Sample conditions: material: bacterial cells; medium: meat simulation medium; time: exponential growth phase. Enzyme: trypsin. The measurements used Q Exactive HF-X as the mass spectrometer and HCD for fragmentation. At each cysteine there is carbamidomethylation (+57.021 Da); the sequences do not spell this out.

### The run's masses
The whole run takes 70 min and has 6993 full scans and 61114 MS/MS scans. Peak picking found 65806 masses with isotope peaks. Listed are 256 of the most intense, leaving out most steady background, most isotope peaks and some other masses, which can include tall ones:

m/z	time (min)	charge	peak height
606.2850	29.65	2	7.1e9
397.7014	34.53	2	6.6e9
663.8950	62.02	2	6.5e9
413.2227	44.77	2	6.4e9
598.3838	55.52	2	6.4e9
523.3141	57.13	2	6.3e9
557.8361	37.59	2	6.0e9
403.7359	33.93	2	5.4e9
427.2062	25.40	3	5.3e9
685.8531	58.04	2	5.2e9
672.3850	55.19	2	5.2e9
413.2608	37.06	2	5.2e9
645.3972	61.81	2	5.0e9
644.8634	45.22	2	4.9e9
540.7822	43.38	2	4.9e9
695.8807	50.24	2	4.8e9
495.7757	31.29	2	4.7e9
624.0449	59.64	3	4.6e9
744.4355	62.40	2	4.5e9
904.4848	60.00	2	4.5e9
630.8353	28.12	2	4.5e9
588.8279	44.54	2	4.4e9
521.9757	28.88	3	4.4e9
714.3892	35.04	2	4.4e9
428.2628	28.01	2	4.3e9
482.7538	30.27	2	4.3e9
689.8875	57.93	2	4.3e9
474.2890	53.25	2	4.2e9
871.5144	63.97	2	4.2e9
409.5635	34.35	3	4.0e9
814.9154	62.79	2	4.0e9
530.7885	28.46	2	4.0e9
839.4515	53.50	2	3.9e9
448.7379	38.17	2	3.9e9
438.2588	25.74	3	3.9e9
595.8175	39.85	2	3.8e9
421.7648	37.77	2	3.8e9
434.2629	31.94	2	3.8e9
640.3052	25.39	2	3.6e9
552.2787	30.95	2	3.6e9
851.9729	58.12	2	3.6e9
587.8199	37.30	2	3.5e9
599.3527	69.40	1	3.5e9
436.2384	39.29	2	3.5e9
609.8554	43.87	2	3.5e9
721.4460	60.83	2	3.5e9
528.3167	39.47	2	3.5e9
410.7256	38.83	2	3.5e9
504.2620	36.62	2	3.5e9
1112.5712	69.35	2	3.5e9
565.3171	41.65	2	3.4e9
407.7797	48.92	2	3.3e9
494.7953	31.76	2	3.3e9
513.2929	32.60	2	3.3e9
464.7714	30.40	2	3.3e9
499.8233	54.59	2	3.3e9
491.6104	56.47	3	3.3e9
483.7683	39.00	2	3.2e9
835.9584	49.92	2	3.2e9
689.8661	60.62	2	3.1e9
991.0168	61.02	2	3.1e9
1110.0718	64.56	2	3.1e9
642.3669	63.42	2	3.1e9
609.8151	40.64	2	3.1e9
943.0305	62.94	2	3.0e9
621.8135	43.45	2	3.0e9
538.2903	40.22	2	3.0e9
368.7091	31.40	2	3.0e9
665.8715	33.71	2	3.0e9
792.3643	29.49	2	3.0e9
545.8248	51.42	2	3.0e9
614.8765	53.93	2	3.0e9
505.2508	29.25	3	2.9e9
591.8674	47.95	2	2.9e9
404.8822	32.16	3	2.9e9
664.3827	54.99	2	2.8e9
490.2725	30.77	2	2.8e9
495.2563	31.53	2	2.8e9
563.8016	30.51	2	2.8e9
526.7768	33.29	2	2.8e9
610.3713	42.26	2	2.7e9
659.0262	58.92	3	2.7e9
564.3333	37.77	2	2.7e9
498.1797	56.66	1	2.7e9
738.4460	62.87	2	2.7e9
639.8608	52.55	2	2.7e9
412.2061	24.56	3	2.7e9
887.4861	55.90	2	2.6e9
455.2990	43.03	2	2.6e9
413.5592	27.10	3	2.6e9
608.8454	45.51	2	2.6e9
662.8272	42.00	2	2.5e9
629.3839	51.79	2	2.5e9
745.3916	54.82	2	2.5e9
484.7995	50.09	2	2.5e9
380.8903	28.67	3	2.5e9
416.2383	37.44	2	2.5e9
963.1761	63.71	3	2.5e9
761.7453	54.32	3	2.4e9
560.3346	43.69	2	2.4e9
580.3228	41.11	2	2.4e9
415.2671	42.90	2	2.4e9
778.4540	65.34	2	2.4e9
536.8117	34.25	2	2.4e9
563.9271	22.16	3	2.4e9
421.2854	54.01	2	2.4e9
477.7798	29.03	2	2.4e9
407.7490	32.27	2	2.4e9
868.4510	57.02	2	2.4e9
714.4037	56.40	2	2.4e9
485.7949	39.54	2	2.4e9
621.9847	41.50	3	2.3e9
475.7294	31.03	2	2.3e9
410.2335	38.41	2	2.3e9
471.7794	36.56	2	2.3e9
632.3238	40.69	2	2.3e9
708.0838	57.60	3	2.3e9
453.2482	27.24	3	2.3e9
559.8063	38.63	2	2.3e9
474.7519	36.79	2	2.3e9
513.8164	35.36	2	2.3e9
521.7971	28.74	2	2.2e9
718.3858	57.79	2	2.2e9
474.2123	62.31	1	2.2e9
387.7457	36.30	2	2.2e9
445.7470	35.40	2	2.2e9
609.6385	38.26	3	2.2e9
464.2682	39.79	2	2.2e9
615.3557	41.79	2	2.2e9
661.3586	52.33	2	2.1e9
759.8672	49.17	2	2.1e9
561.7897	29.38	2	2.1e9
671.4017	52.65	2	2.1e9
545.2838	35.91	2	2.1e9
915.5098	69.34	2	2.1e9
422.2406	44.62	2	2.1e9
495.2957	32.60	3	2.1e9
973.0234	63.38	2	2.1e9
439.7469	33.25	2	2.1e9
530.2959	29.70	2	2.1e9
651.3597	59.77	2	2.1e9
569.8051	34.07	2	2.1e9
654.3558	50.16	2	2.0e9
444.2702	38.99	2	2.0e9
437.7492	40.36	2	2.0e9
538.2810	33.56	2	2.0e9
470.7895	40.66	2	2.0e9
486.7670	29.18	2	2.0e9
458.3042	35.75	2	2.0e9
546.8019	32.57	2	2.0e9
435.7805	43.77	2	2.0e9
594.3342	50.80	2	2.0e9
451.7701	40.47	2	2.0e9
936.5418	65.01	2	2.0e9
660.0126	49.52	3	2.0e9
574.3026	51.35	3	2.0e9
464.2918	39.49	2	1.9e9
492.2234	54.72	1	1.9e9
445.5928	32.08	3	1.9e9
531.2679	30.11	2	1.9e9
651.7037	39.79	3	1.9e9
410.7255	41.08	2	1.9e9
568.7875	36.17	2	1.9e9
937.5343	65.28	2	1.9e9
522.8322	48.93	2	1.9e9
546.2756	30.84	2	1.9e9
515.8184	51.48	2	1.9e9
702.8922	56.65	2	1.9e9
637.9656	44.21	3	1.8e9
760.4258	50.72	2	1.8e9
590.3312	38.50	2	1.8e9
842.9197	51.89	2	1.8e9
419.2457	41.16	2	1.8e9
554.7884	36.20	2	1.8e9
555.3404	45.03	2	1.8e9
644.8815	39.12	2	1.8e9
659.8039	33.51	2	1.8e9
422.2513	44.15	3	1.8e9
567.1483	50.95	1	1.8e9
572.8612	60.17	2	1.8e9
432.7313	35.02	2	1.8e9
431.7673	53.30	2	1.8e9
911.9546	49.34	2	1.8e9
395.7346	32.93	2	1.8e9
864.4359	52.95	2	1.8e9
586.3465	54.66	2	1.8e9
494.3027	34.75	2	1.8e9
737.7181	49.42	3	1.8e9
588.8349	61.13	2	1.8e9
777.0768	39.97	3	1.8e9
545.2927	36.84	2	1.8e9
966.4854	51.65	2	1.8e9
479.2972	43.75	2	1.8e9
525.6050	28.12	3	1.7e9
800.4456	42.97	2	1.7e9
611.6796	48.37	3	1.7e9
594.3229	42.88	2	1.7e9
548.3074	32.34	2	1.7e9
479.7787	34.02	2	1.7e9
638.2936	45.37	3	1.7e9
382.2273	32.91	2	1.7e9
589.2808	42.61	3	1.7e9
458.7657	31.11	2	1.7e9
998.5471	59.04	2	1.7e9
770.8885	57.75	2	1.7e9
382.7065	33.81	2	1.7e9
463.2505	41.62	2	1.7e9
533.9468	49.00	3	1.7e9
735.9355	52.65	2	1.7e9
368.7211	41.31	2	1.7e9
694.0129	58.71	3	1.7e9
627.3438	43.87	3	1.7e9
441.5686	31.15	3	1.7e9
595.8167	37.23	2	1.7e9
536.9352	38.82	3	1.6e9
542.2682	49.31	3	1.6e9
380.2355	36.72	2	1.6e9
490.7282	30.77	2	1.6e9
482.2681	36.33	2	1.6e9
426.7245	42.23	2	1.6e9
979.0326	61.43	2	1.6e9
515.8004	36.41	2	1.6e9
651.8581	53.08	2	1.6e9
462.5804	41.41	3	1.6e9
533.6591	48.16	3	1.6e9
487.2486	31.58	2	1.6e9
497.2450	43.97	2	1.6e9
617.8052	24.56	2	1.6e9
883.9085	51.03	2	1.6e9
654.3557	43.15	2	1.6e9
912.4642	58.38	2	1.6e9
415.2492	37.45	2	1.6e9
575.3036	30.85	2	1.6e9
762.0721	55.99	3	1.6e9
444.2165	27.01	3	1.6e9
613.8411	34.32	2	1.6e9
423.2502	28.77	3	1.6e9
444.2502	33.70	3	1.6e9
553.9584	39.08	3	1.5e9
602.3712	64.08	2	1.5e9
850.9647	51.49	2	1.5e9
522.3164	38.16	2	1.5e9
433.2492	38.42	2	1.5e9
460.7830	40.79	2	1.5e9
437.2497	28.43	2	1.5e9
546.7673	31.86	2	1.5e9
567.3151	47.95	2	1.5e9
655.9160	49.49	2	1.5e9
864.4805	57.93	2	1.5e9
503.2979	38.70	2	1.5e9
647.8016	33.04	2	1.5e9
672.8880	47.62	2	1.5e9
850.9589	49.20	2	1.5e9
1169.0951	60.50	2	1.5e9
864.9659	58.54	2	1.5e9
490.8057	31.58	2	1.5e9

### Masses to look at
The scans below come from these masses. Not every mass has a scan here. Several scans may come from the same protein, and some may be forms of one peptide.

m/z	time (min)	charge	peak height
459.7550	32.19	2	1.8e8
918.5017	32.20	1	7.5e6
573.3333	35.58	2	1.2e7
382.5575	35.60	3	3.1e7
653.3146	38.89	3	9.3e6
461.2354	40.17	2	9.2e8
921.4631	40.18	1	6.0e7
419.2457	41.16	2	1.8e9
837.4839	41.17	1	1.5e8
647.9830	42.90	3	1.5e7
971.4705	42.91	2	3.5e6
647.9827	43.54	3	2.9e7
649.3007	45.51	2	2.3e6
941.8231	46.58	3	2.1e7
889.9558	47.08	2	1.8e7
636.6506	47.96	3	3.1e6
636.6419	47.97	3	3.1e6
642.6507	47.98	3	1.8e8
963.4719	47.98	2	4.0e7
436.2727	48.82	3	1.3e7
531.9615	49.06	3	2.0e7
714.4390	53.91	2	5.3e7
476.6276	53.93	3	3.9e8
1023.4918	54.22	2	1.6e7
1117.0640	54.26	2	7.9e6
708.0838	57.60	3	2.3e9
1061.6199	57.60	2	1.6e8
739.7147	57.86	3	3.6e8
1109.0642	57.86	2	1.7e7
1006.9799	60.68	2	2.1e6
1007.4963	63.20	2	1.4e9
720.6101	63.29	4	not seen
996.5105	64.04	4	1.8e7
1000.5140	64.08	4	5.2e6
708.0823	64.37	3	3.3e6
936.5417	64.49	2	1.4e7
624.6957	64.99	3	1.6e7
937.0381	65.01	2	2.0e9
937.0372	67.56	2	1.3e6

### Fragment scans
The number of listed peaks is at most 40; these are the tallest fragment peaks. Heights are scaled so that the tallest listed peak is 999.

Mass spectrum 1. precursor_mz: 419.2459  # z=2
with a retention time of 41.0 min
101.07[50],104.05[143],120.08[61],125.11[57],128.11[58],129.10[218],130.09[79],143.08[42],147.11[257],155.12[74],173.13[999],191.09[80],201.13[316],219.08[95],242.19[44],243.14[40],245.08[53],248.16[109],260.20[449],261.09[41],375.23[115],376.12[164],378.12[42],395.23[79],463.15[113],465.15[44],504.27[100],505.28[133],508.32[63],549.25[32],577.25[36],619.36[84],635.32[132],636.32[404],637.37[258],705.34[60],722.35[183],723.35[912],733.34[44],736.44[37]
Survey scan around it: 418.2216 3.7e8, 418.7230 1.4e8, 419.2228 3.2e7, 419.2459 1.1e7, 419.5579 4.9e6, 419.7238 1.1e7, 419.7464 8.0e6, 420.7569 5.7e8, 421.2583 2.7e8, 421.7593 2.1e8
Peak annotations:
* 120.08 = imm F
* 129.10 = y1-H2O+
* 130.09 = y1-NH3+
* 147.11 = y1+
* 173.13 = a2+
* 201.13 = b2+
* 248.16 = y2+
* 395.23 = y3+
* 508.32 = y4+
* 619.36 = y5-H2O+
* 637.37 = y5+
* 736.44 = y6+
Best candidate: TVELFTK
Confidence in the match: near certain, 99%
Protein: Phosphoglycerate kinase (pgk, A0A5F0N648)

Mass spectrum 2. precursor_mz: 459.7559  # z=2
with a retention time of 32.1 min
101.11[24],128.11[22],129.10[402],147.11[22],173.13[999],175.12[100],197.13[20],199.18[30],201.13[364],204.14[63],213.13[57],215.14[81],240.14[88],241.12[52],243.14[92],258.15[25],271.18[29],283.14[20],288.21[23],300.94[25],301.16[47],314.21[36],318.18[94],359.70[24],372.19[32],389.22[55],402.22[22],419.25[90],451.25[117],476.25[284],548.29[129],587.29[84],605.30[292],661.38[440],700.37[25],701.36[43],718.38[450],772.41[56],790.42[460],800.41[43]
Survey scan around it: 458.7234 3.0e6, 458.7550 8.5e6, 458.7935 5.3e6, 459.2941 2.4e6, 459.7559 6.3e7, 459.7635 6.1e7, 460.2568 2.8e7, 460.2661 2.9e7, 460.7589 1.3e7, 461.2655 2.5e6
Peak annotations:
* 101.11 = imm K
* 129.10 = y1-H2O+
* 147.11 = y1+
* 173.13 = a2+
* 201.13 = b2+
* 204.14 = y2+
* 215.14 = internal LE-CO
* 243.14 = internal LE
* 301.16 = y3-NH3+
* 314.21 = b3+
* 318.18 = y3+
* 359.70 = y7++
* 389.22 = y4+
* 476.25 = y5+
* 587.29 = y6-H2O+
* 605.30 = y6+
* 700.37 = y7-H2O+
* 701.36 = y7-NH3+
* 718.38 = y7+
Best candidate: SLLESANGK
Confidence in the match: near certain, 99%
Protein: Phosphoglycerate kinase (pgk, A0A5F0N648)

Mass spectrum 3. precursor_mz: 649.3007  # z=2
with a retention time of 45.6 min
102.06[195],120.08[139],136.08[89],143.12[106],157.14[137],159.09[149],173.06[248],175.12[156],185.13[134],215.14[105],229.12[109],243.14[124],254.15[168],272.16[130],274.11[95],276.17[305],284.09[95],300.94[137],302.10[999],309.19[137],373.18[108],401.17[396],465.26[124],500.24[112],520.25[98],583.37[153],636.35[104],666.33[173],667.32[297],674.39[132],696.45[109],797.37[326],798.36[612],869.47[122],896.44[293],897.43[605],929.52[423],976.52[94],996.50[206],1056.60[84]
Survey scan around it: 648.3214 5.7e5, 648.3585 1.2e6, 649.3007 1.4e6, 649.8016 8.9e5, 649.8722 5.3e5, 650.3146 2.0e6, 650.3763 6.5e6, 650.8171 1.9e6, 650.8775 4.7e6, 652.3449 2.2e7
Peak annotations:
* 102.06 = imm E
* 120.08 = imm F
* 173.06 = b2+
* 175.12 = y1+
* 229.12 = internal EV
* 274.11 = a3+
* 276.17 = y2+
* 284.09 = b3-H2O+
* 302.10 = b3+
* 373.18 = a4+
* 401.17 = b4+
* 500.24 = b5+
* 520.25 = y4+
* 667.32 = y5+
* 798.36 = y6+
* 897.43 = y7+
* 996.50 = y8+
Best candidate: DGEVVMFEN[+0.9840]TR
Confidence in the match: near certain, 98%
Protein: Phosphoglycerate kinase (pgk, A0A5F0N648)

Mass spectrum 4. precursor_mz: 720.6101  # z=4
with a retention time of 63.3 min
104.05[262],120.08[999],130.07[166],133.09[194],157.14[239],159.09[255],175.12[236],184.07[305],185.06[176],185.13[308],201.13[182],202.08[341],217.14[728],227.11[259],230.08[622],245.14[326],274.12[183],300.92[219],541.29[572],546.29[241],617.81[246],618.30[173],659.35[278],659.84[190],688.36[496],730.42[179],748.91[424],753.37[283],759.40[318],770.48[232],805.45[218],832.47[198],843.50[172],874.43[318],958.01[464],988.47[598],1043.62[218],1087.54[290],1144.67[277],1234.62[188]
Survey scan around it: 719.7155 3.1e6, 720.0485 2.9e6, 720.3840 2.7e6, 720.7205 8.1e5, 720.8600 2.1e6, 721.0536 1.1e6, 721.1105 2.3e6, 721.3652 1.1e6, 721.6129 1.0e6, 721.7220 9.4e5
Peak annotations:
* 120.08 = imm F
* 159.09 = imm W
* 175.12 = y1+
* 201.13 = internal SL
* 202.08 = a2+
* 227.11 = internal PE
* 230.08 = b2+
* 541.29 = y5+
* 617.81 = y11++
* 688.36 = y6+
* 753.37 = y14++
* 759.40 = y7+
* 874.43 = y8+
* 988.47 = y9+
* 1087.54 = y10+
* 1234.62 = y11+
Best candidate: NDPELGKYWASLGDVFVNDAFGTAHR
Confidence in the match: very likely, 90%
Protein: Phosphoglycerate kinase (pgk, A0A5F0N648)

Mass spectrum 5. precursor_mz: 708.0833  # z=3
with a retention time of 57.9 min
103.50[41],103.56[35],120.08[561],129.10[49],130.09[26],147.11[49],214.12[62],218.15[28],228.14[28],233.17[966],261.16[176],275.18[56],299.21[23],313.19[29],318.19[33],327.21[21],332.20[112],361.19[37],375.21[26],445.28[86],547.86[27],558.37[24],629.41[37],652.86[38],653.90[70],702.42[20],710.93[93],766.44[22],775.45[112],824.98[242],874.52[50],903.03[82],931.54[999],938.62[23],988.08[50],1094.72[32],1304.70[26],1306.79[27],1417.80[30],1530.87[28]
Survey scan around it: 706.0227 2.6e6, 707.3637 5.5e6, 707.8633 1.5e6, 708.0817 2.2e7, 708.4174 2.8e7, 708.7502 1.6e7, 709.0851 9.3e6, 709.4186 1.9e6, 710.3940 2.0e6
Peak annotations:
* 120.08 = imm F
* 129.10 = y1-H2O+
* 130.09 = y1-NH3+
* 147.11 = y1+
* 214.12 = internal GGV
* 218.15 = y2+
* 228.14 = internal IGG
* 233.17 = a2+
* 261.16 = b2+
* 275.18 = y3+
* 313.19 = internal GGVV
* 318.19 = b3+
* 327.21 = internal IGGV
* 332.20 = y4+
* 375.21 = b4+
* 445.28 = y5+
* 547.86 = y11++
* 558.37 = y6+
* 629.41 = y7+
* 653.90 = y13++
* 702.42 = y14-NH3++
* 710.93 = y14++
* 766.44 = y15-H2O++
* 775.45 = y15++
* 824.98 = y16++
* 874.52 = y17++
* 903.03 = y18++
* 931.54 = y19++
* 938.62 = y10+
* 988.08 = y20++
* 1094.72 = y11+
* 1306.79 = y13+
Best candidate: FIGGVVENPDRPLVAILGGAK
Confidence in the match: near certain, 99%
Protein: Phosphoglycerate kinase (pgk, A0A5F0N648)

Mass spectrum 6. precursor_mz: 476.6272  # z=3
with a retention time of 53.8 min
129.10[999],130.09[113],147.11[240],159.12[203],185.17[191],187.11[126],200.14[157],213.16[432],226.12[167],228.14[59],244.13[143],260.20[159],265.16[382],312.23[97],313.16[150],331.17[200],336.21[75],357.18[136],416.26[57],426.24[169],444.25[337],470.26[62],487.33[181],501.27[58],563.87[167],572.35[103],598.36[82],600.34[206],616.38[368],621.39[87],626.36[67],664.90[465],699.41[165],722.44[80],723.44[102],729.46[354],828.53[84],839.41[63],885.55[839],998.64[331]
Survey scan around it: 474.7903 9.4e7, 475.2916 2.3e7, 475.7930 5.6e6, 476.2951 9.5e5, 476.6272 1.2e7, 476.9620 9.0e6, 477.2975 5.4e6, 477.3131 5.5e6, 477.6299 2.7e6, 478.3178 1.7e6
Peak annotations:
* 129.10 = y1-H2O+
* 130.09 = y1-NH3+
* 147.11 = y1+
* 159.12 = a2+
* 185.17 = internal VI-CO
* 187.11 = b2+
* 200.14 = internal NL-CO
* 213.16 = internal VI
* 228.14 = internal NL
* 244.13 = internal DK
* 260.20 = y2+
* 313.16 = internal SDK-H2O
* 331.17 = internal SDK
* 444.25 = internal SDKI
* 487.33 = y4+
* 563.87 = y10++
* 572.35 = a6+
* 598.36 = y5-H2O+
* 600.34 = b6+
* 616.38 = y5+
* 621.39 = y11++
* 664.90 = y12++
* 699.41 = b7+
* 729.46 = y6+
* 828.53 = y7+
* 885.55 = y8+
* 998.64 = y9+
Best candidate: VSDKIGVIENLLK
Confidence in the match: near certain, 99%
Protein: Phosphoglycerate kinase (pgk, A0A5F0N648)

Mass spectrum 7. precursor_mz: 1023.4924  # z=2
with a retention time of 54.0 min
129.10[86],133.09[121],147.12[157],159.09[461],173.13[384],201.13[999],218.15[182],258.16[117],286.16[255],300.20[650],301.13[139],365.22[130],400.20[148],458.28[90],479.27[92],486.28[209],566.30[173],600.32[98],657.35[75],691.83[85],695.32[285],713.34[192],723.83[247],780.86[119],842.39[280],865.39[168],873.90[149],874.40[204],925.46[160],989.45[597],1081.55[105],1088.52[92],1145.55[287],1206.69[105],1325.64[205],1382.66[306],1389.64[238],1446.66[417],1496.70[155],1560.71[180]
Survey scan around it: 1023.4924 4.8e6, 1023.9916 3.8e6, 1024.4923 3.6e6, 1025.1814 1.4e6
Peak annotations:
* 129.10 = y1-H2O+
* 147.12 = y1+
* 159.09 = imm W
* 173.13 = a2+
* 201.13 = b2+
* 218.15 = y2+
* 258.16 = internal VW-CO
* 286.16 = internal VW
* 300.20 = b3+
* 301.13 = internal WN
* 365.22 = y3+
* 400.20 = internal VWN
* 458.28 = a4+
* 479.27 = y4+
* 486.28 = b4+
* 566.30 = y5+
* 600.32 = b5+
* 657.35 = b6+
* 691.83 = y13-CH4SO++
* 695.32 = y12++
* 713.34 = y6+
* 723.83 = y13++
* 780.86 = y14++
* 842.39 = y7+
* 865.39 = y15-NH3++
* 873.90 = y15++
* 874.40 = y15++ 13C
* 925.46 = y8-CH4SO+
* 989.45 = y8+
* 1081.55 = y10-CH4SO+
* 1088.52 = y9+
* 1145.55 = y10+
* 1325.64 = y12-CH4SO+
* 1382.66 = y13-CH4SO+
* 1389.64 = y12+
* 1446.66 = y13+
* 1496.70 = y14-CH4SO+
* 1560.71 = y14+
Best candidate: TVVWNGPM[+15.9949]GVFEM[+15.9949]SNFAK
Confidence in the match: near certain, 99%
Protein: Phosphoglycerate kinase (pgk, A0A5F0N648)

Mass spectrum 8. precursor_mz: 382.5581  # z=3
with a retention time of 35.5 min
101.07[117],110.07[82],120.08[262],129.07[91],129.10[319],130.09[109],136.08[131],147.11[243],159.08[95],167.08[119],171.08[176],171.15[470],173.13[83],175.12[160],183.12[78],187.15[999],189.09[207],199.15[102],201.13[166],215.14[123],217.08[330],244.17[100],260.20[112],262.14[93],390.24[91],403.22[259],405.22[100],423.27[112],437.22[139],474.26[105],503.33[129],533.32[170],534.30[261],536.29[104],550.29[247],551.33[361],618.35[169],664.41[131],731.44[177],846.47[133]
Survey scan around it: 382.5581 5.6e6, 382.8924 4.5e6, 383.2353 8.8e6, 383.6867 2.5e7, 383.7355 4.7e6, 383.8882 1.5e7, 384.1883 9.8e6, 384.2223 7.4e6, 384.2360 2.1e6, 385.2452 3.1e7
Peak annotations:
* 129.10 = y1-H2O+
* 130.09 = y1-NH3+
* 147.11 = y1+
* 171.15 = a2+
* 199.15 = b2+
* 262.14 = y2+
* 390.24 = y3+
* 474.26 = y8++
* 503.33 = y4+
* 618.35 = y5+
* 731.44 = y6+
* 846.47 = y7+
Best candidate: VVTDLDLKDK
Confidence in the match: near certain, 99%
Protein: Phosphoglycerate kinase (pgk, A0A5F0N648)

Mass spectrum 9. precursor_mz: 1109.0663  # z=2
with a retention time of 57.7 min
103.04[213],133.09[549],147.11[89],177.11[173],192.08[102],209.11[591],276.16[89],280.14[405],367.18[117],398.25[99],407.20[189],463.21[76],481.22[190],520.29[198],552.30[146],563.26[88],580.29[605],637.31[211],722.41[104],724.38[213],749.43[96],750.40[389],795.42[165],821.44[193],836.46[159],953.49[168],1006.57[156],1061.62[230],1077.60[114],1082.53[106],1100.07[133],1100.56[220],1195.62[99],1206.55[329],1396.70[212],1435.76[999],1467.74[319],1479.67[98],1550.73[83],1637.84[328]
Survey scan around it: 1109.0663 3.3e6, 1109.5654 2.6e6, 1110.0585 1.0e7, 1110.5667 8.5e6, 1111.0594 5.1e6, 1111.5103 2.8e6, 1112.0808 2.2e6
Peak annotations:
* 147.11 = y1+
* 209.11 = b2+
* 276.16 = y2+
* 280.14 = b3+
* 367.18 = b4+
* 407.20 = y3+
* 463.21 = b5-H2O+
* 481.22 = b5+
* 520.29 = y4+
* 552.30 = a6+
* 563.26 = b6-NH3+
* 580.29 = b6+
* 637.31 = b7+
* 724.38 = y6+
* 750.40 = b8+
* 795.42 = y7+
* 821.44 = b9+
* 953.49 = y9+
* 1082.53 = y10+
* 1100.07 = precursor-H2O++
* 1100.56 = precursor-NH3++
* 1195.62 = y11+
* 1396.70 = y13+
* 1467.74 = y14+
* 1637.84 = y16+
Best candidate: AHASNVGIASNLESAAGFLMEK
Confidence in the match: near certain, 99%
Protein: Phosphoglycerate kinase (pgk, A0A5F0N648)

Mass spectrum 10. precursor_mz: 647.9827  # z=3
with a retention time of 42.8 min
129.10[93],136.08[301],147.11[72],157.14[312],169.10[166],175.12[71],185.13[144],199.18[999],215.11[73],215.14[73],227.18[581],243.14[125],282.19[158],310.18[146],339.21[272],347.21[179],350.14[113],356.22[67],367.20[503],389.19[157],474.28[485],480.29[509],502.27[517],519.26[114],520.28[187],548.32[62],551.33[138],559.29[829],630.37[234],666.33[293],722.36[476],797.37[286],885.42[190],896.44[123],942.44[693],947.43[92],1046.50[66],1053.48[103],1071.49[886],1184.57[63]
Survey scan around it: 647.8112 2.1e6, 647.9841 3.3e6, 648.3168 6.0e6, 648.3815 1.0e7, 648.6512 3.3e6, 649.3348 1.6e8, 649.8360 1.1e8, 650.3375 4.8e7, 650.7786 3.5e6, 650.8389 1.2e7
Peak annotations:
* 157.14 = a2+
* 175.12 = y1+
* 185.13 = b2+
* 519.26 = y4+
* 666.33 = y5+
* 797.37 = y6+
* 896.44 = y7+
* 947.43 = b9+
* 1046.50 = b10+
Best candidate: AIADM[+15.9949]KDGEVVMFENTR
Confidence in the match: very likely, 90%
Protein: Phosphoglycerate kinase (pgk, A0A5F0N648)

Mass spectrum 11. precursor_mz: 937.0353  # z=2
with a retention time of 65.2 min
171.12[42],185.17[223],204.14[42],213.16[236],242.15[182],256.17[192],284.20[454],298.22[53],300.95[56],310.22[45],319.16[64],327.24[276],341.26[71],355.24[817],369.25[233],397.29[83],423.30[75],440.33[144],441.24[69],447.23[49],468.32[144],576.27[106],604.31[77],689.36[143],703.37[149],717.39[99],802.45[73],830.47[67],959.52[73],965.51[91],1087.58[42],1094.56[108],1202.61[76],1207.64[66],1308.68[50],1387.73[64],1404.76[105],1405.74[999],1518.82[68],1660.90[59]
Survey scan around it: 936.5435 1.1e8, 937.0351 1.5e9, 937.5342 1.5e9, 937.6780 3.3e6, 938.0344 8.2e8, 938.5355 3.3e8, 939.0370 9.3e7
Peak annotations:
* 171.12 = internal VA
* 185.17 = a2+
* 204.14 = y2+
* 213.16 = b2+
* 242.15 = internal VAA
* 256.17 = internal AAL
* 284.20 = b3+
* 319.16 = y3+
* 327.24 = a4+
* 355.24 = b4+
* 440.33 = a5+
* 441.24 = internal PTLE
* 447.23 = y4+
* 468.32 = b5+
* 576.27 = y5+
* 604.31 = internal PTLEY
* 689.36 = y6+
* 703.37 = y12++
* 717.39 = internal PTLEYI
* 802.45 = y7+
* 965.51 = y8+
* 1094.56 = y9+
* 1207.64 = y10+
* 1308.68 = y11+
* 1387.73 = y12-H2O+
* 1405.74 = y12+
* 1518.82 = y13+
* 1660.90 = y15+
Best candidate: IVAALPTLEYILEQN[+0.9840]GK
Confidence in the match: toss-up, 50%
Not ruled out: IVAALPTIEYILEQN[+0.9840]GK [toss-up, 50%]
Mass alone cannot separate the I and L versions.
Protein: Phosphoglycerate kinase (pgk, A0A5F0N648)

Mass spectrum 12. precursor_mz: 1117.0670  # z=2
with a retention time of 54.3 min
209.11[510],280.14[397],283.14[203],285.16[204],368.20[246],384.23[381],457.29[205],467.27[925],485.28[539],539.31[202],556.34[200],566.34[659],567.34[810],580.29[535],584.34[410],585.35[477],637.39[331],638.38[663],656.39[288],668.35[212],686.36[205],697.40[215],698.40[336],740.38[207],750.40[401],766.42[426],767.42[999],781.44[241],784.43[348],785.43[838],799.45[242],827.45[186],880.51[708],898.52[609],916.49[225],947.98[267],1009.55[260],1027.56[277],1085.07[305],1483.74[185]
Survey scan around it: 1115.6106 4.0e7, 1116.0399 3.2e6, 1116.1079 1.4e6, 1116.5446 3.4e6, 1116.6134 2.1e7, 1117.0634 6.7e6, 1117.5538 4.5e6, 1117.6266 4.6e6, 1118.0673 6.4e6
Relative to scan 9, the neutral mass is about 16.00 Da heavier. Shared peaks include scan 9's b2+, b3+, b6+ and b8+. Moved by the same mass: that scan's y6+ to 740.38, y14+ to 1483.74.
Peak annotations:
* 209.11 = b2+
* 280.14 = b3+
* 580.29 = b6+
* 740.38 = y6+
* 750.40 = b8+
* 1085.07 = precursor-CH4SO++
* 1483.74 = y14+
Best candidate: AHASNVGIASNLESAAGFLM[+15.9949]EK
Confidence in the match: toss-up, 60%
Protein: Phosphoglycerate kinase (pgk, A0A5F0N648), if the peptide is right

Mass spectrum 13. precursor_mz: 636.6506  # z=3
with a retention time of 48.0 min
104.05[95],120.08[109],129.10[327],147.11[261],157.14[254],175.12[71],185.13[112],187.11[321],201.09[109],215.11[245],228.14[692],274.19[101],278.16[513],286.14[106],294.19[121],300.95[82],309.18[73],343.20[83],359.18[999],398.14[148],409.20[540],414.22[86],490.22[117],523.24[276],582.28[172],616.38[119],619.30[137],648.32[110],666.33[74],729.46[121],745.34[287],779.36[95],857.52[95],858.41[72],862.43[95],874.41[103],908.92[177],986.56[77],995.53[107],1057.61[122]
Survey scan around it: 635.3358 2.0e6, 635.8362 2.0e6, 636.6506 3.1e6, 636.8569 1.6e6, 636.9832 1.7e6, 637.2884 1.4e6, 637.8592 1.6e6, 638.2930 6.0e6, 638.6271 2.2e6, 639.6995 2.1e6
Peak annotations: no assignments
Best candidate: not identified

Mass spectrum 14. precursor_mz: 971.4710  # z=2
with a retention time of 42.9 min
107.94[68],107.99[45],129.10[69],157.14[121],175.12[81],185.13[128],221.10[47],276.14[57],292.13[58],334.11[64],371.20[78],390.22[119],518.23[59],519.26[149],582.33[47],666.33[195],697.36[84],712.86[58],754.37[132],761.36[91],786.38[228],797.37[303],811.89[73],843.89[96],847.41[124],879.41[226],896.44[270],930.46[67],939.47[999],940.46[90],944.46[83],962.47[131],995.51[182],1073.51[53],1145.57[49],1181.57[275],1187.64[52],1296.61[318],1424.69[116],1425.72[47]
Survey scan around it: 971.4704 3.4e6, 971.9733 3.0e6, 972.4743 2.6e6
Same neutral mass as scan 10, at another charge and at about the same time. Shared peaks include scan 10's b2+, y1+, y4+, y5+, y6+ and y7+.
Peak annotations:
* 157.14 = a2+
* 175.12 = y1+
* 185.13 = b2+
* 276.14 = internal M[+15.9949]K
* 334.11 = internal ADM[+15.9949]
* 371.20 = b4+
* 390.22 = y3+
* 518.23 = b5+
* 519.26 = y4+
* 582.33 = b6-CH4SO+
* 666.33 = y5+
* 697.36 = b7-CH4SO+
* 712.86 = y12++
* 754.37 = y13-CH4SO++
* 761.36 = b7+
* 786.38 = y13++
* 797.37 = y6+
* 811.89 = y14-CH4SO++
* 843.89 = y14++
* 847.41 = y15-CH4SO++
* 879.41 = y15++
* 896.44 = y7+
* 939.47 = precursor-CH4SO++
* 962.47 = precursor-H2O++
* 995.51 = y8+
* 1145.57 = b11+
* 1181.57 = y10+
* 1296.61 = y11+
* 1424.69 = y12+
Best candidate: AIADM[+15.9949]KDGEVVMFENTR
Confidence in the match: near certain, 99%
Protein: Phosphoglycerate kinase (pgk, A0A5F0N648)

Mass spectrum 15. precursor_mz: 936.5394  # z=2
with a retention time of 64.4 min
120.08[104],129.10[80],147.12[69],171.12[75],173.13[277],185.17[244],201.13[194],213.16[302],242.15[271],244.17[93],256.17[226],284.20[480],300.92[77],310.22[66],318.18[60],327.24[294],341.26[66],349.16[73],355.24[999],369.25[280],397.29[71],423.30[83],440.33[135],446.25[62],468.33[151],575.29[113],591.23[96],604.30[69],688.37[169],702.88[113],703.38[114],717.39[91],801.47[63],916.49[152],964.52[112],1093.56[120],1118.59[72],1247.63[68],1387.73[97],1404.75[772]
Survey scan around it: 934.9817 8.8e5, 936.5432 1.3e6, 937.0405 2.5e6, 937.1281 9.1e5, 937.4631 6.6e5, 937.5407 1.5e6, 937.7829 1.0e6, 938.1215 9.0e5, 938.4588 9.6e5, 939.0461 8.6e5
Peak annotations:
* 129.10 = y1-H2O+
* 147.12 = y1+
* 171.12 = internal VA
* 185.17 = a2+
* 213.16 = b2+
* 242.15 = internal VAA
* 256.17 = internal AAL
* 284.20 = b3+
* 318.18 = y3+
* 327.24 = a4+
* 355.24 = b4+
* 440.33 = a5+
* 446.25 = y4+
* 468.33 = b5+
* 575.29 = y5+
* 604.30 = internal PTLEY
* 688.37 = y6+
* 702.88 = y12++
* 703.38 = y12++ 13C
* 717.39 = internal PTLEYI
* 964.52 = y8+
* 1093.56 = y9+
* 1387.73 = y12-NH3+
* 1404.75 = y12+
Best candidate: IVAALPTLEYILEQNGK
Confidence in the match: toss-up, 50%
Not ruled out: IVAALPTIEYILEQNGK [toss-up, 50%]
Mass alone cannot separate the I and L versions.
Protein: Phosphoglycerate kinase (pgk, A0A5F0N648)

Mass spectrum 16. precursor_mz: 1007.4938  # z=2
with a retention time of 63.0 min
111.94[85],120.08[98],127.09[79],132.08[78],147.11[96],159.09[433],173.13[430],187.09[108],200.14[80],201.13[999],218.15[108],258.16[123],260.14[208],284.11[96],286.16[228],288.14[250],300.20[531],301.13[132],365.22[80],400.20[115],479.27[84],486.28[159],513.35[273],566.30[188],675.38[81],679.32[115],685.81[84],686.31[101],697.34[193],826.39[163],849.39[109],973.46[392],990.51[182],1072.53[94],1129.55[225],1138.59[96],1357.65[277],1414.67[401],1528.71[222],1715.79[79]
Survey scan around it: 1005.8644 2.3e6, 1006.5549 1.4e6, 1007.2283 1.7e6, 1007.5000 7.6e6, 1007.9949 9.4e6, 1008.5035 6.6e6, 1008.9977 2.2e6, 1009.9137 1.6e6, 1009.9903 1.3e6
Against scan 7, the neutral mass is about 32.00 Da lighter. The peaks in common include that scan's b2+, b3+, b4+, y1+, y2+, y3+, y4+ and y5+. Shifted by that mass, divided by the ion's charge: scan 7's y12+ to 1357.65, y12++ to 679.32, y13+ to 1414.67, y14+ to 1528.71.
Peak annotations:
* 120.08 = imm F
* 147.11 = y1+
* 159.09 = imm W
* 173.13 = a2+
* 200.14 = y2-H2O+
* 201.13 = b2+
* 218.15 = y2+
* 258.16 = internal VW-CO
* 286.16 = internal VW
* 300.20 = b3+
* 301.13 = internal WN
* 365.22 = y3+
* 400.20 = internal VWN
* 479.27 = y4+
* 486.28 = b4+
* 566.30 = y5+
* 679.32 = y12++
* 697.34 = y6+
* 826.39 = y7+
* 849.39 = y15-NH3++
* 973.46 = y8+
* 1072.53 = y9+
* 1129.55 = y10+
* 1357.65 = y12+
* 1414.67 = y13+
* 1528.71 = y14+
Best candidate: TVVWNGPMGVFEMSNFAK
Confidence in the match: near certain, 99%
Protein: Phosphoglycerate kinase (pgk, A0A5F0N648)

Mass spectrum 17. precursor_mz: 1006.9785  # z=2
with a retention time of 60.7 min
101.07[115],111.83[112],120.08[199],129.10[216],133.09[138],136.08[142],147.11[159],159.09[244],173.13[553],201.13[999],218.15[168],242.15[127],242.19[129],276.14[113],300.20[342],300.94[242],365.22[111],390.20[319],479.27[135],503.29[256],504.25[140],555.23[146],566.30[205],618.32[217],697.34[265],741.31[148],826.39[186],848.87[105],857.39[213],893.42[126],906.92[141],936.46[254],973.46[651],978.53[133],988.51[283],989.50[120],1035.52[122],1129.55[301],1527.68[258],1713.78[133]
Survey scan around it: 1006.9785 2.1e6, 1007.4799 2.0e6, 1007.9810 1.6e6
Against scan 7, this peptide measures about 33.03 Da lighter. Recurring here: scan 7's b2+, b3+, y1+, y2+, y3+, y4+ and y5+. Moved by the same mass, divided by the ion's charge: that scan's y14+ to 1527.68, y15++ to 857.39.
Peak annotations:
* 120.08 = imm F
* 129.10 = y1-H2O+
* 147.11 = y1+
* 159.09 = imm W
* 173.13 = a2+
* 201.13 = b2+
* 218.15 = y2+
* 300.20 = b3+
* 365.22 = y3+
* 479.27 = y4+
* 566.30 = y5+
* 697.34 = y6+
* 826.39 = y7+
* 848.87 = y15-NH3++
* 857.39 = y15++
* 906.92 = y16++
* 973.46 = y8+
* 1129.55 = y10+
* 1527.68 = y14+
* 1713.78 = y15+
Best candidate: TVVWN[-17.0265]GPM[+15.9949]GVFEMSNFAK
Confidence in the match: likely, 70%
Protein: Phosphoglycerate kinase (pgk, A0A5F0N648), if the peptide is right

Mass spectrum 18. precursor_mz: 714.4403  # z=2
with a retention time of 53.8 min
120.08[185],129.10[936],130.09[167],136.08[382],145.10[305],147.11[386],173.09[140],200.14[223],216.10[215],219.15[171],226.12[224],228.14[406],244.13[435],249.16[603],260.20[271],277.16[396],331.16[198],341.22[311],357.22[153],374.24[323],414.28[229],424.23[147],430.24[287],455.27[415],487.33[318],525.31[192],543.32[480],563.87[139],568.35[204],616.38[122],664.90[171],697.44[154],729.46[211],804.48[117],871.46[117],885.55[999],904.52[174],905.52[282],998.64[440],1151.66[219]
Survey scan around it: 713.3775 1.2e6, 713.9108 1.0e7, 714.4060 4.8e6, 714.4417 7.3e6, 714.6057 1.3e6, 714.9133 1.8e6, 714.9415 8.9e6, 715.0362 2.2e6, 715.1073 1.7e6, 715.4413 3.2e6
The same neutral mass as scan 6, at another charge and at about the same time. The peaks in common include that scan's y2+, y4+, y5+, y6+, y8+, y9+, y10++ and y12++.
Peak annotations:
* 129.10 = y1-H2O+
* 130.09 = y1-NH3+
* 147.11 = y1+
* 260.20 = y2+
* 331.16 = internal SDK
* 341.22 = internal NLL
* 430.24 = b4+
* 487.33 = y4+
* 525.31 = b5-H2O+
* 543.32 = b5+
* 563.87 = y10++
* 616.38 = y5+
* 664.90 = y12++
* 729.46 = y6+
* 885.55 = y8+
* 998.64 = y9+
Best candidate: VSDKIGVIENLLK
Confidence in the match: near certain, 98%
Protein: Phosphoglycerate kinase (pgk, A0A5F0N648)

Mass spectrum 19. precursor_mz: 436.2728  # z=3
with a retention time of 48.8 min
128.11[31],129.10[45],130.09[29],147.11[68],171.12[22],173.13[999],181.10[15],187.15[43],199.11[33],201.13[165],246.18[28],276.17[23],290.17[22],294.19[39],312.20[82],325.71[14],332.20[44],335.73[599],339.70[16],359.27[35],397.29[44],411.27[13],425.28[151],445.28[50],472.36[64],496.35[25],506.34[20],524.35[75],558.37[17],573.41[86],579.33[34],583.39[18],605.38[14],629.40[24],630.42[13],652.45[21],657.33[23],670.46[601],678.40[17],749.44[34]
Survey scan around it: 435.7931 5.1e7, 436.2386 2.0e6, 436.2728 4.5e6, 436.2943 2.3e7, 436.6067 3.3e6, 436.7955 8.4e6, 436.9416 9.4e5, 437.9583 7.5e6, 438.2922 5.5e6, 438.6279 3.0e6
Against scan 5, this peptide measures about 815.43 Da lighter. Shared peaks include that scan's y1+, y4+, y5+, y6+ and y7+.
Peak annotations:
* 129.10 = y1-H2O+
* 130.09 = y1-NH3+
* 147.11 = y1+
* 201.13 = y2-NH3+
* 290.17 = b5++
* 332.20 = y4+
* 339.70 = b6++
* 445.28 = y5+
* 558.37 = y6+
* 579.33 = b5+
* 605.38 = y12++
* 629.40 = y7+
* 678.40 = b6+
* 749.44 = b7+
Best candidate: PDRPLVAILGGAK
Confidence in the match: very likely, 90%
Protein: Phosphoglycerate kinase (pgk, A0A5F0N648)

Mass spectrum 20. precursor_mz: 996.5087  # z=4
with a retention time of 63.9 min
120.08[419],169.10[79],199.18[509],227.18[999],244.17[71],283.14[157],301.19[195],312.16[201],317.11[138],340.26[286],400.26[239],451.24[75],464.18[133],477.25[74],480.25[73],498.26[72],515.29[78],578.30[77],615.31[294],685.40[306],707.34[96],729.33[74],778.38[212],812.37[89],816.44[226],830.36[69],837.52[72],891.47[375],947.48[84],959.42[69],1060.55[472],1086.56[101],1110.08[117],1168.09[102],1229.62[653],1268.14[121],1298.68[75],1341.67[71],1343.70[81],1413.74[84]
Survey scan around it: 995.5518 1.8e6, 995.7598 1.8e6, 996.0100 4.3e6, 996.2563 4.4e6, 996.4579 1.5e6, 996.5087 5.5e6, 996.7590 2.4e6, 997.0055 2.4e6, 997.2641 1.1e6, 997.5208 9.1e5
Peak annotations:
* 120.08 = imm F
* 169.10 = internal PA
* 199.18 = a2+
* 227.18 = b2+
* 244.17 = y2+
* 283.14 = internal PAN
* 301.19 = y3+
* 312.16 = internal PVD
* 317.11 = internal SND
* 340.26 = b3+
* 400.26 = y4+
* 451.24 = internal IHEA
* 464.18 = internal FSND
* 498.26 = y5-NH3+
* 515.29 = y5+
* 578.30 = internal PTEIH
* 615.31 = y12++
* 685.40 = y7+
* 707.34 = internal PTEIHE
* 816.44 = y8+
* 837.52 = b8+
* 947.48 = y9+
* 1060.55 = y20++
* 1110.08 = y21++
* 1229.62 = y12+
* 1268.14 = y24++
* 1298.68 = b12+
* 1341.67 = y25++
* 1413.74 = y14+
Best candidate: LILPVDSVCATEFSNDVPTEIHEAIPANMMGLDVGPK isolated at M+3
Confidence in the match: very likely, 90%
Protein: Phosphoglycerate kinase (pgk, A0A5F0N648)

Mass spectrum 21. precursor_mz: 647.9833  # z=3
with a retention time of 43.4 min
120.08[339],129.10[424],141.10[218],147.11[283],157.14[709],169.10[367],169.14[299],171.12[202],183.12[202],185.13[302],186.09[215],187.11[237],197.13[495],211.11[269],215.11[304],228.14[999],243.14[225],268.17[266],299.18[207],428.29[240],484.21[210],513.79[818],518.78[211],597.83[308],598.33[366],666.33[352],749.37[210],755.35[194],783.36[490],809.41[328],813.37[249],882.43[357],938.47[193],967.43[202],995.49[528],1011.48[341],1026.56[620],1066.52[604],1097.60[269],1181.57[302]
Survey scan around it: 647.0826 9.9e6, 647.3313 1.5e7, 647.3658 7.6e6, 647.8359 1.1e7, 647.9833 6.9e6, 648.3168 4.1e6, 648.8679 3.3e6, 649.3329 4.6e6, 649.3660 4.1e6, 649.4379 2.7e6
Peak annotations:
* 120.08 = imm F
* 157.14 = a2+
* 185.13 = b2+
* 484.21 = b5-H2O+
* 666.33 = y5+
* 813.37 = y6+
* 1011.48 = y8+
Best candidate: AIADMKDGEVVM[+15.9949]FENTR
Confidence in the match: likely, 75%
Not ruled out: AIADM[+15.9949]KDGEVVMFENTR [long shot, 15%]
Localization is not certain.
Protein: Phosphoglycerate kinase (pgk, A0A5F0N648)

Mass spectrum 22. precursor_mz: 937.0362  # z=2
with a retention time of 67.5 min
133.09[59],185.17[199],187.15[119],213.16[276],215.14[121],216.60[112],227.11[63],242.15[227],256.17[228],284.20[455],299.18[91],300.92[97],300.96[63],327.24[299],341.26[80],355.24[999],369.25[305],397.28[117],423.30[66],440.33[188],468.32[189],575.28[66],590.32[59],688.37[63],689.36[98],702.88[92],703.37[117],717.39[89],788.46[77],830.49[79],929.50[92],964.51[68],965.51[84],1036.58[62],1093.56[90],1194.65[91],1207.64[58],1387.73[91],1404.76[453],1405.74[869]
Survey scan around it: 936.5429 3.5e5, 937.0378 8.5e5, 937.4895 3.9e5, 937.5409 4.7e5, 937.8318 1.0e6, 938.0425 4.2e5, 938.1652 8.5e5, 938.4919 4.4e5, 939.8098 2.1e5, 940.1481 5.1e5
Peak annotations:
* 185.17 = a2+
* 187.15 = internal TL-CO
* 213.16 = b2+
* 215.14 = internal TL
* 242.15 = internal VAA
* 256.17 = internal AAL
* 284.20 = b3+
* 327.24 = a4+
* 355.24 = b4+
* 440.33 = a5+
* 468.32 = b5+
* 689.36 = y6+
* 703.37 = y12++
* 717.39 = internal PTLEYI
* 965.51 = y8+
* 1207.64 = y10+
* 1387.73 = y12-H2O+
* 1405.74 = y12+
Best candidate: IVAALPTLEYILEQN[+0.9840]GK
Confidence in the match: likely, 75%
Protein: Phosphoglycerate kinase (pgk, A0A5F0N648), if the peptide is right

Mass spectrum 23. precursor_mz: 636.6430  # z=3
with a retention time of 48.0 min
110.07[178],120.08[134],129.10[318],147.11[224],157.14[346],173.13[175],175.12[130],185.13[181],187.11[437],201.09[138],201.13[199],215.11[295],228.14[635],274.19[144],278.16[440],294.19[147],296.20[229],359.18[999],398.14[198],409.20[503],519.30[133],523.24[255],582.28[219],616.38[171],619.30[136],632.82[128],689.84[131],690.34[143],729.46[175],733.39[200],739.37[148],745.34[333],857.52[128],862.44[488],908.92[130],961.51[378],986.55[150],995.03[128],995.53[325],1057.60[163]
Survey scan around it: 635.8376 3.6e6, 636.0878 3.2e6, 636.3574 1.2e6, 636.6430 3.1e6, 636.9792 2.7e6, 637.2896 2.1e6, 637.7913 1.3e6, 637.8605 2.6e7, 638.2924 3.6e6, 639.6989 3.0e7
Peak annotations: no assignments
Best candidate: unassigned

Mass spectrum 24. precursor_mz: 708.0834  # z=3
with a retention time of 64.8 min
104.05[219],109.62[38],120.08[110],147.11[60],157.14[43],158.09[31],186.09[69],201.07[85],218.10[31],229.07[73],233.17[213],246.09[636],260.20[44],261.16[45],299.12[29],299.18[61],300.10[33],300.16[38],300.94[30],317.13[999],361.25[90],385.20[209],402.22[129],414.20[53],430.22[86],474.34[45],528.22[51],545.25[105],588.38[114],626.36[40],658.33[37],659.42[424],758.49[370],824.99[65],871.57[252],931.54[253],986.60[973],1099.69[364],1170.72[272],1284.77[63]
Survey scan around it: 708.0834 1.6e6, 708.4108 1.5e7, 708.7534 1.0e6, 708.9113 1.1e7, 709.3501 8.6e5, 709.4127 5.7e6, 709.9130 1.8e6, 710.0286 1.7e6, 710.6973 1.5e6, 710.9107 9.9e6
Same precursor as scan 5, but 7 min later. Recurring here: scan 5's b2+, y1+, y16++ and y19++.
Peak annotations:
* 120.08 = imm F
* 147.11 = y1+
* 233.17 = a2+
* 261.16 = b2+
* 824.99 = y16++
* 931.54 = y19++
Best candidate: FIGGVVENPDRPLVAILGGAK
Confidence in the match: toss-up, 60%
Protein: Phosphoglycerate kinase (pgk, A0A5F0N648), if the peptide is right

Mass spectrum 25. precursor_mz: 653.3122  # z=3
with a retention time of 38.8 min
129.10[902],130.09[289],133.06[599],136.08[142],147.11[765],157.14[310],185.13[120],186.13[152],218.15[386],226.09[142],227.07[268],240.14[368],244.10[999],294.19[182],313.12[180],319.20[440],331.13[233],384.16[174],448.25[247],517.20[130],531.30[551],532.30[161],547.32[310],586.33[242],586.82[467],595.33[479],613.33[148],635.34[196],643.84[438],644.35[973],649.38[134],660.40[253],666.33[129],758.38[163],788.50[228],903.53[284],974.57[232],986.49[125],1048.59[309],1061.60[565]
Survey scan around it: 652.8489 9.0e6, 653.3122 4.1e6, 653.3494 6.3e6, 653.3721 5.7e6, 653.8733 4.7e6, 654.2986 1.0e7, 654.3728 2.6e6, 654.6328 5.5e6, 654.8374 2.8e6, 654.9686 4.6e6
Peak annotations:
* 157.14 = a2+
* 185.13 = b2+
* 666.33 = y5+
Best candidate: AIADM[+15.9949]KDGEVVM[+15.9949]FENTR
Confidence in the match: toss-up, 60%
Protein: Phosphoglycerate kinase (pgk, A0A5F0N648), if the peptide is right

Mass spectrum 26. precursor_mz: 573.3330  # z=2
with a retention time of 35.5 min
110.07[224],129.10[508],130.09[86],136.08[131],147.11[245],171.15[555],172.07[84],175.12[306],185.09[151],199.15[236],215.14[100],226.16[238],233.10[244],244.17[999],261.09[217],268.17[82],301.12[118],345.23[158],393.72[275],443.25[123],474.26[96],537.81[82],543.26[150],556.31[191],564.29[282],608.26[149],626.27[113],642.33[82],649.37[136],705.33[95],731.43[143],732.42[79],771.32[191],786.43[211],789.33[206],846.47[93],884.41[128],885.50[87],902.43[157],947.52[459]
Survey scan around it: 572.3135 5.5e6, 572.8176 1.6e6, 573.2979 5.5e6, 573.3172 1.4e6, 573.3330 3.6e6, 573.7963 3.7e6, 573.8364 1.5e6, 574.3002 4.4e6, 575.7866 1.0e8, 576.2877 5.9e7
The same neutral mass as scan 8, in a different charge state and at about the same time. The peaks in common include that scan's b2+, y1+, y6+, y7+ and y8++.
Peak annotations:
* 129.10 = y1-H2O+
* 130.09 = y1-NH3+
* 147.11 = y1+
* 171.15 = a2+
* 199.15 = b2+
* 474.26 = y8++
* 731.43 = y6+
* 846.47 = y7+
* 947.52 = y8+
Best candidate: VVTDLDLKDK
Confidence in the match: very likely, 90%
Protein: Phosphoglycerate kinase (pgk, A0A5F0N648)
Likely also present: EMVHEYLPK/2 at m/z 573.30, with y2+ 244.17, b2+ 261.09, b5+ 626.27, y5+ 649.37, y6+ 786.43, b6+ 789.33, b7+ 902.43

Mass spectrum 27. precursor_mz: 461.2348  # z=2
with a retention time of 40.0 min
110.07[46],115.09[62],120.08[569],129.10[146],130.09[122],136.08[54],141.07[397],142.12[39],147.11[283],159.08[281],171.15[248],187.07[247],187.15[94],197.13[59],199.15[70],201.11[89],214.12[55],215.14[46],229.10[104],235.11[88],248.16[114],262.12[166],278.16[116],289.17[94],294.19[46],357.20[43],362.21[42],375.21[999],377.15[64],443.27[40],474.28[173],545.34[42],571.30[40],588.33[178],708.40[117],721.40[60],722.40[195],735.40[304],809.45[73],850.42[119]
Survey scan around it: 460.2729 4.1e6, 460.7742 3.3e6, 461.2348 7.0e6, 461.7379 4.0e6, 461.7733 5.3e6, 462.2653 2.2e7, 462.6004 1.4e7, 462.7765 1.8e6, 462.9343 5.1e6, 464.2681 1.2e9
Peak annotations:
* 120.08 = imm F
* 129.10 = y1-H2O+
* 130.09 = y1-NH3+
* 147.11 = y1+
* 159.08 = a2+
* 187.07 = b2+
* 197.13 = internal VP
* 201.11 = internal PM-CO
* 214.12 = internal NV
* 229.10 = internal PM
* 262.12 = internal FN
* 278.16 = y2+
* 357.20 = y3-H2O+
* 375.21 = y3+
* 377.15 = internal DFN
* 474.28 = y4+
* 571.30 = y5-NH3+
* 588.33 = y5+
* 735.40 = y6+
* 850.42 = y7+
Best candidate: ADFNVPMK
Confidence in the match: near certain, 99%
Protein: Phosphoglycerate kinase (pgk, A0A5F0N648)

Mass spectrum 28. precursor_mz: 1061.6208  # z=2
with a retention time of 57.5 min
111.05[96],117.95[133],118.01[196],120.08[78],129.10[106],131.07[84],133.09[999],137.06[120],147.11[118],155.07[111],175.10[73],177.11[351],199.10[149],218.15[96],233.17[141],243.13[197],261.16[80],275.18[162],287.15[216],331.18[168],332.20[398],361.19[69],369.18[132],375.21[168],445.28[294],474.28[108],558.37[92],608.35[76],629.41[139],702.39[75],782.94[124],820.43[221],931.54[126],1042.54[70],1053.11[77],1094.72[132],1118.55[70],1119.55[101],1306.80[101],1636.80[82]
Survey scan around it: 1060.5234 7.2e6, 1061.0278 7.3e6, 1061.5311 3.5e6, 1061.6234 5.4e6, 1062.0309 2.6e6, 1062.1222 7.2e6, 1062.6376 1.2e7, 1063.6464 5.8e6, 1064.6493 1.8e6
Same neutral mass as scan 5, in a different charge state and at about the same time. The peaks in common include that scan's y3+, y4+, y5+, y6+, y7+, y11+, y13+ and y19++.
Peak annotations:
* 120.08 = imm F
* 129.10 = y1-H2O+
* 147.11 = y1+
* 218.15 = y2+
* 233.17 = a2+
* 261.16 = b2+
* 275.18 = y3+
* 332.20 = y4+
* 375.21 = b4+
* 445.28 = y5+
* 474.28 = b5+
* 558.37 = y6+
* 629.41 = y7+
* 702.39 = b7+
* 782.94 = b15++
* 931.54 = y19++
* 1053.11 = precursor-NH3++
* 1094.72 = y11+
* 1306.80 = y13+
Best candidate: FIGGVVENPDRPLVAILGGAK
Confidence in the match: near certain, 99%
Protein: Phosphoglycerate kinase (pgk, A0A5F0N648)

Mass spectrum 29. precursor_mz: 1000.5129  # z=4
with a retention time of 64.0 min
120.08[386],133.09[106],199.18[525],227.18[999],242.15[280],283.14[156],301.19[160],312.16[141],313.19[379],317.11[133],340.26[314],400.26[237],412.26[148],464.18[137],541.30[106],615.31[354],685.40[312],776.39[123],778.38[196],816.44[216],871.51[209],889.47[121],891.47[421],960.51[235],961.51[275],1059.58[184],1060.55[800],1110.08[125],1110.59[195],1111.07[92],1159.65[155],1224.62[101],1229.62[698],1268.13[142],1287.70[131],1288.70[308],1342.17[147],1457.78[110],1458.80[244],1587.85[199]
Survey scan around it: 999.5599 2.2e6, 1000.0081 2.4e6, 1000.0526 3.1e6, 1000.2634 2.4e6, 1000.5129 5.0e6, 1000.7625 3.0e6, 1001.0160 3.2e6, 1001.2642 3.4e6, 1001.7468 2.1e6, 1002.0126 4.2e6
Peak annotations:
* 120.08 = imm F
* 199.18 = a2+
* 227.18 = b2+
* 283.14 = internal PAN
* 301.19 = y3+
* 312.16 = internal DVP
* 317.11 = internal SND
* 340.26 = b3+
* 400.26 = y4+
* 464.18 = internal FSND
* 615.31 = y12++
* 685.40 = y7+
* 816.44 = y8+
* 1060.55 = y20++
* 1110.08 = y21++
* 1110.59 = y21++ 13C
* 1224.62 = y23++
* 1229.62 = y12+
* 1268.13 = y24++
Best candidate: LILP[+15.9949]VDSVCATEFSNDVPTEIHEAIPANMMGLDVGPK isolated at M+3
Confidence in the match: very likely, 90%
Protein: Phosphoglycerate kinase (pgk, A0A5F0N648)

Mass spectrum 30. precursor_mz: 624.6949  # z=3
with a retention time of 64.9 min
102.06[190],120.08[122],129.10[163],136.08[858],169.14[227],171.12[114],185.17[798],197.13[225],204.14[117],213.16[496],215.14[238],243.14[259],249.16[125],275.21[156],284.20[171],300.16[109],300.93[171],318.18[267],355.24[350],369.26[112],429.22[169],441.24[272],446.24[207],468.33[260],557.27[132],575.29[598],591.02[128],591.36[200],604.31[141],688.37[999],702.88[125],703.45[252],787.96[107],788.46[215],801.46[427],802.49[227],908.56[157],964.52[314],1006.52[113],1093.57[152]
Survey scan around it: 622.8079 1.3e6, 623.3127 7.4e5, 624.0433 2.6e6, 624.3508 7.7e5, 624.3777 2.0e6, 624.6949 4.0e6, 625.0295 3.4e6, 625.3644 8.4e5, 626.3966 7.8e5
Peak annotations:
* 102.06 = imm E
* 129.10 = y1-H2O+
* 136.08 = imm Y
* 171.12 = internal VA
* 185.17 = a2+
* 197.13 = internal TL-H2O
* 204.14 = y2+
* 213.16 = b2+
* 215.14 = internal TL
* 243.14 = internal LE
* 284.20 = b3+
* 318.18 = y3+
* 355.24 = b4+
* 429.22 = y4-NH3+
* 441.24 = internal PTLE
* 446.24 = y4+
* 468.33 = b5+
* 557.27 = y5-H2O+
* 575.29 = y5+
* 604.31 = internal PTLEY
* 688.37 = y6+
* 702.88 = y12++
* 801.46 = y7+
* 908.56 = b9+
* 964.52 = y8+
* 1093.57 = y9+
Best candidate: IVAALPTLEYILEQNGK
Confidence in the match: toss-up, 50%
Not ruled out: IVAALPTIEYILEQNGK [toss-up, 50%]
Mass alone cannot separate the I and L versions.
Protein: Phosphoglycerate kinase (pgk, A0A5F0N648)

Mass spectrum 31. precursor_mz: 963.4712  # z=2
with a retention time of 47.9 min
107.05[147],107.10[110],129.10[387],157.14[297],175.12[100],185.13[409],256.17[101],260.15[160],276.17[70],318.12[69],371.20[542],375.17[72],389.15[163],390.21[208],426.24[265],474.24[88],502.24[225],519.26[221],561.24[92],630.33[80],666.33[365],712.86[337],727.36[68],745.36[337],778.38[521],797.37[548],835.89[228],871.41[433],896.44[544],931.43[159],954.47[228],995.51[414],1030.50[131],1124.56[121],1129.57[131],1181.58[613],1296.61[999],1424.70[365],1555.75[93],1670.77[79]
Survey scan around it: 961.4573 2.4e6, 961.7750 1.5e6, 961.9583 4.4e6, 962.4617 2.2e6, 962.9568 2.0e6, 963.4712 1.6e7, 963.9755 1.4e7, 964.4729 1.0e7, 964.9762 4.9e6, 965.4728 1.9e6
Relative to scan 10, this peptide measures about 16.00 Da lighter. Shared peaks include that scan's b2+, y1+, y4+, y5+, y6+ and y7+. Shifted by that mass: scan 10's b9+ to 931.43, b10+ to 1030.50.
Peak annotations:
* 157.14 = a2+
* 175.12 = y1+
* 185.13 = b2+
* 256.17 = b3+
* 260.15 = internal MK
* 276.17 = y2+
* 318.12 = internal ADM
* 371.20 = b4+
* 375.17 = internal DMK
* 390.21 = y3+
* 474.24 = a5+
* 502.24 = b5+
* 519.26 = y4+
* 630.33 = b6+
* 666.33 = y5+
* 712.86 = y12++
* 727.36 = b7-H2O+
* 745.36 = b7+
* 778.38 = y13++
* 797.37 = y6+
* 835.89 = y14++
* 871.41 = y15++
* 896.44 = y7+
* 931.43 = b9+
* 954.47 = precursor-H2O++
* 995.51 = y8+
* 1030.50 = b10+
* 1124.56 = y9+
* 1129.57 = b11+
* 1181.58 = y10+
* 1296.61 = y11+
* 1424.70 = y12+
* 1555.75 = y13+
* 1670.77 = y14+
Best candidate: AIADMKDGEVVMFENTR
Confidence in the match: near certain, 99%
Protein: Phosphoglycerate kinase (pgk, A0A5F0N648)

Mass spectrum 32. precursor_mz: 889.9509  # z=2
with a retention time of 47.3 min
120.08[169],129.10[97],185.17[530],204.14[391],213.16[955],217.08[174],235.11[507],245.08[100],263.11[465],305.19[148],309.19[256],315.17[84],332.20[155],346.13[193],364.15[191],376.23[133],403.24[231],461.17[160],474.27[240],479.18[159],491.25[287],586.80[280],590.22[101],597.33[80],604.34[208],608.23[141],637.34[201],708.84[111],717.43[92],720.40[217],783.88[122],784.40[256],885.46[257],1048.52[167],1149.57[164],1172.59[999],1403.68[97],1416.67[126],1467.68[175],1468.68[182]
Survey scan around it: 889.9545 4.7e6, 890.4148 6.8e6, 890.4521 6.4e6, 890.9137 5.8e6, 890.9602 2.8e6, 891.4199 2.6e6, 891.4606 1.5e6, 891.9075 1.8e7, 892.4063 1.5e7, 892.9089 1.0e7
Peak annotations:
* 120.08 = imm F
* 129.10 = y1-H2O+
* 185.17 = a2+
* 204.14 = y2+
* 213.16 = b2+
* 235.11 = internal YA
* 315.17 = y3-NH3+
* 332.20 = y3+
* 403.24 = y4+
* 474.27 = y5+
* 637.34 = y6+
* 783.88 = y15++
* 885.46 = y8+
* 1048.52 = y9+
* 1149.57 = y10+
* 1403.68 = y14-CH4SO+
* 1467.68 = y14+
* 1468.68 = y14+ 13C
Best candidate: VLVGGGM[+15.9949]TYTFYAAQGK
Confidence in the match: very likely, 90%
Protein: Phosphoglycerate kinase (pgk, A0A5F0N648)
Likely also present: DFTDEPNDEIIDATGK/2 at m/z 890.41, with b2+ 263.11, y3+ 305.19, b3+ 364.15, y4+ 376.23, b4+ 479.18, y5+ 491.25, y6+ 604.34, b5+ 608.23, y7+ 717.43, y11+ 1172.59, y13+ 1416.67

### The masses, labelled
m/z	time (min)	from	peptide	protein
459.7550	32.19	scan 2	SLLESANGK	pgk
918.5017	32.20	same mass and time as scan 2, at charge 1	SLLESANGK	pgk
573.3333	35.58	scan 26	VVTDLDLKDK	pgk
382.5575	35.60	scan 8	VVTDLDLKDK	pgk
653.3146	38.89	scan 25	AIADM[+15.9949]KDGEVVM[+15.9949]FENTR (uncertain)	pgk, if the peptide is right
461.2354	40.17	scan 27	ADFNVPMK	pgk
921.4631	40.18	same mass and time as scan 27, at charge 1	ADFNVPMK	pgk
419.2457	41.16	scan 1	TVELFTK	pgk
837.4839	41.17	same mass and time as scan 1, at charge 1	TVELFTK	pgk
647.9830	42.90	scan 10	AIADM[+15.9949]KDGEVVMFENTR	pgk
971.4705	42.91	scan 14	AIADM[+15.9949]KDGEVVMFENTR	pgk
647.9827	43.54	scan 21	AIADMKDGEVVM[+15.9949]FENTR (site uncertain)	pgk
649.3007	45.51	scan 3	DGEVVMFEN[+0.9840]TR	pgk
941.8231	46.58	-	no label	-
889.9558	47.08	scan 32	VLVGGGM[+15.9949]TYTFYAAQGK	pgk
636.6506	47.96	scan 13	no label	-
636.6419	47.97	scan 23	no label	-
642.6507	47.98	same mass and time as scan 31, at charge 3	AIADMKDGEVVMFENTR	pgk
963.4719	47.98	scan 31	AIADMKDGEVVMFENTR	pgk
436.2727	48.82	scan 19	PDRPLVAILGGAK	pgk
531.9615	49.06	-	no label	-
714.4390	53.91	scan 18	VSDKIGVIENLLK	pgk
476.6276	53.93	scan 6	VSDKIGVIENLLK	pgk
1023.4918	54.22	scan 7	TVVWNGPM[+15.9949]GVFEM[+15.9949]SNFAK	pgk
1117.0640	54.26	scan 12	AHASNVGIASNLESAAGFLM[+15.9949]EK (uncertain)	pgk, if the peptide is right
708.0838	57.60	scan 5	FIGGVVENPDRPLVAILGGAK	pgk
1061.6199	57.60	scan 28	FIGGVVENPDRPLVAILGGAK	pgk
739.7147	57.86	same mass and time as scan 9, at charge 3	AHASNVGIASNLESAAGFLMEK	pgk
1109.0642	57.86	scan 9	AHASNVGIASNLESAAGFLMEK	pgk
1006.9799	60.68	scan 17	TVVWN[-17.0265]GPM[+15.9949]GVFEMSNFAK (uncertain)	pgk, if the peptide is right
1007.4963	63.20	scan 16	TVVWNGPMGVFEMSNFAK	pgk
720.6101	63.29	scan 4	NDPELGKYWASLGDVFVNDAFGTAHR	pgk
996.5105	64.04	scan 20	LILPVDSVCATEFSNDVPTEIHEAIPANMMGLDVGPK isolated at M+3	pgk
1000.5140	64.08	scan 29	LILP[+15.9949]VDSVCATEFSNDVPTEIHEAIPANMMGLDVGPK isolated at M+3	pgk
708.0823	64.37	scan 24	FIGGVVENPDRPLVAILGGAK (uncertain)	pgk, if the peptide is right
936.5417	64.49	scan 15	IVAALPTLEYILEQNGK (I or L uncertain)	pgk
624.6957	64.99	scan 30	IVAALPTLEYILEQNGK (I or L uncertain)	pgk
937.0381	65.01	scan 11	IVAALPTLEYILEQN[+0.9840]GK (I or L uncertain)	pgk
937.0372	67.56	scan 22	IVAALPTLEYILEQN[+0.9840]GK (uncertain)	pgk, if the peptide is right

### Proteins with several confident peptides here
- Scans 1, 2, 3, 4, 5, 6, 7, 8, 9, 10, 11, 14, 15, 16, 18, 19, 20, 21, 26, 27, 28, 29, 30, 31 and 32: 15 peptides of Phosphoglycerate kinase (pgk, A0A5F0N648). These scans cover residues 5-14, 20-27, 37-53, 103-119, 131-178, 182-215, 220-236, 253-305 and 312-329 of its 394 residues. Scans 12, 17, 22, 24 and 25 may belong here too.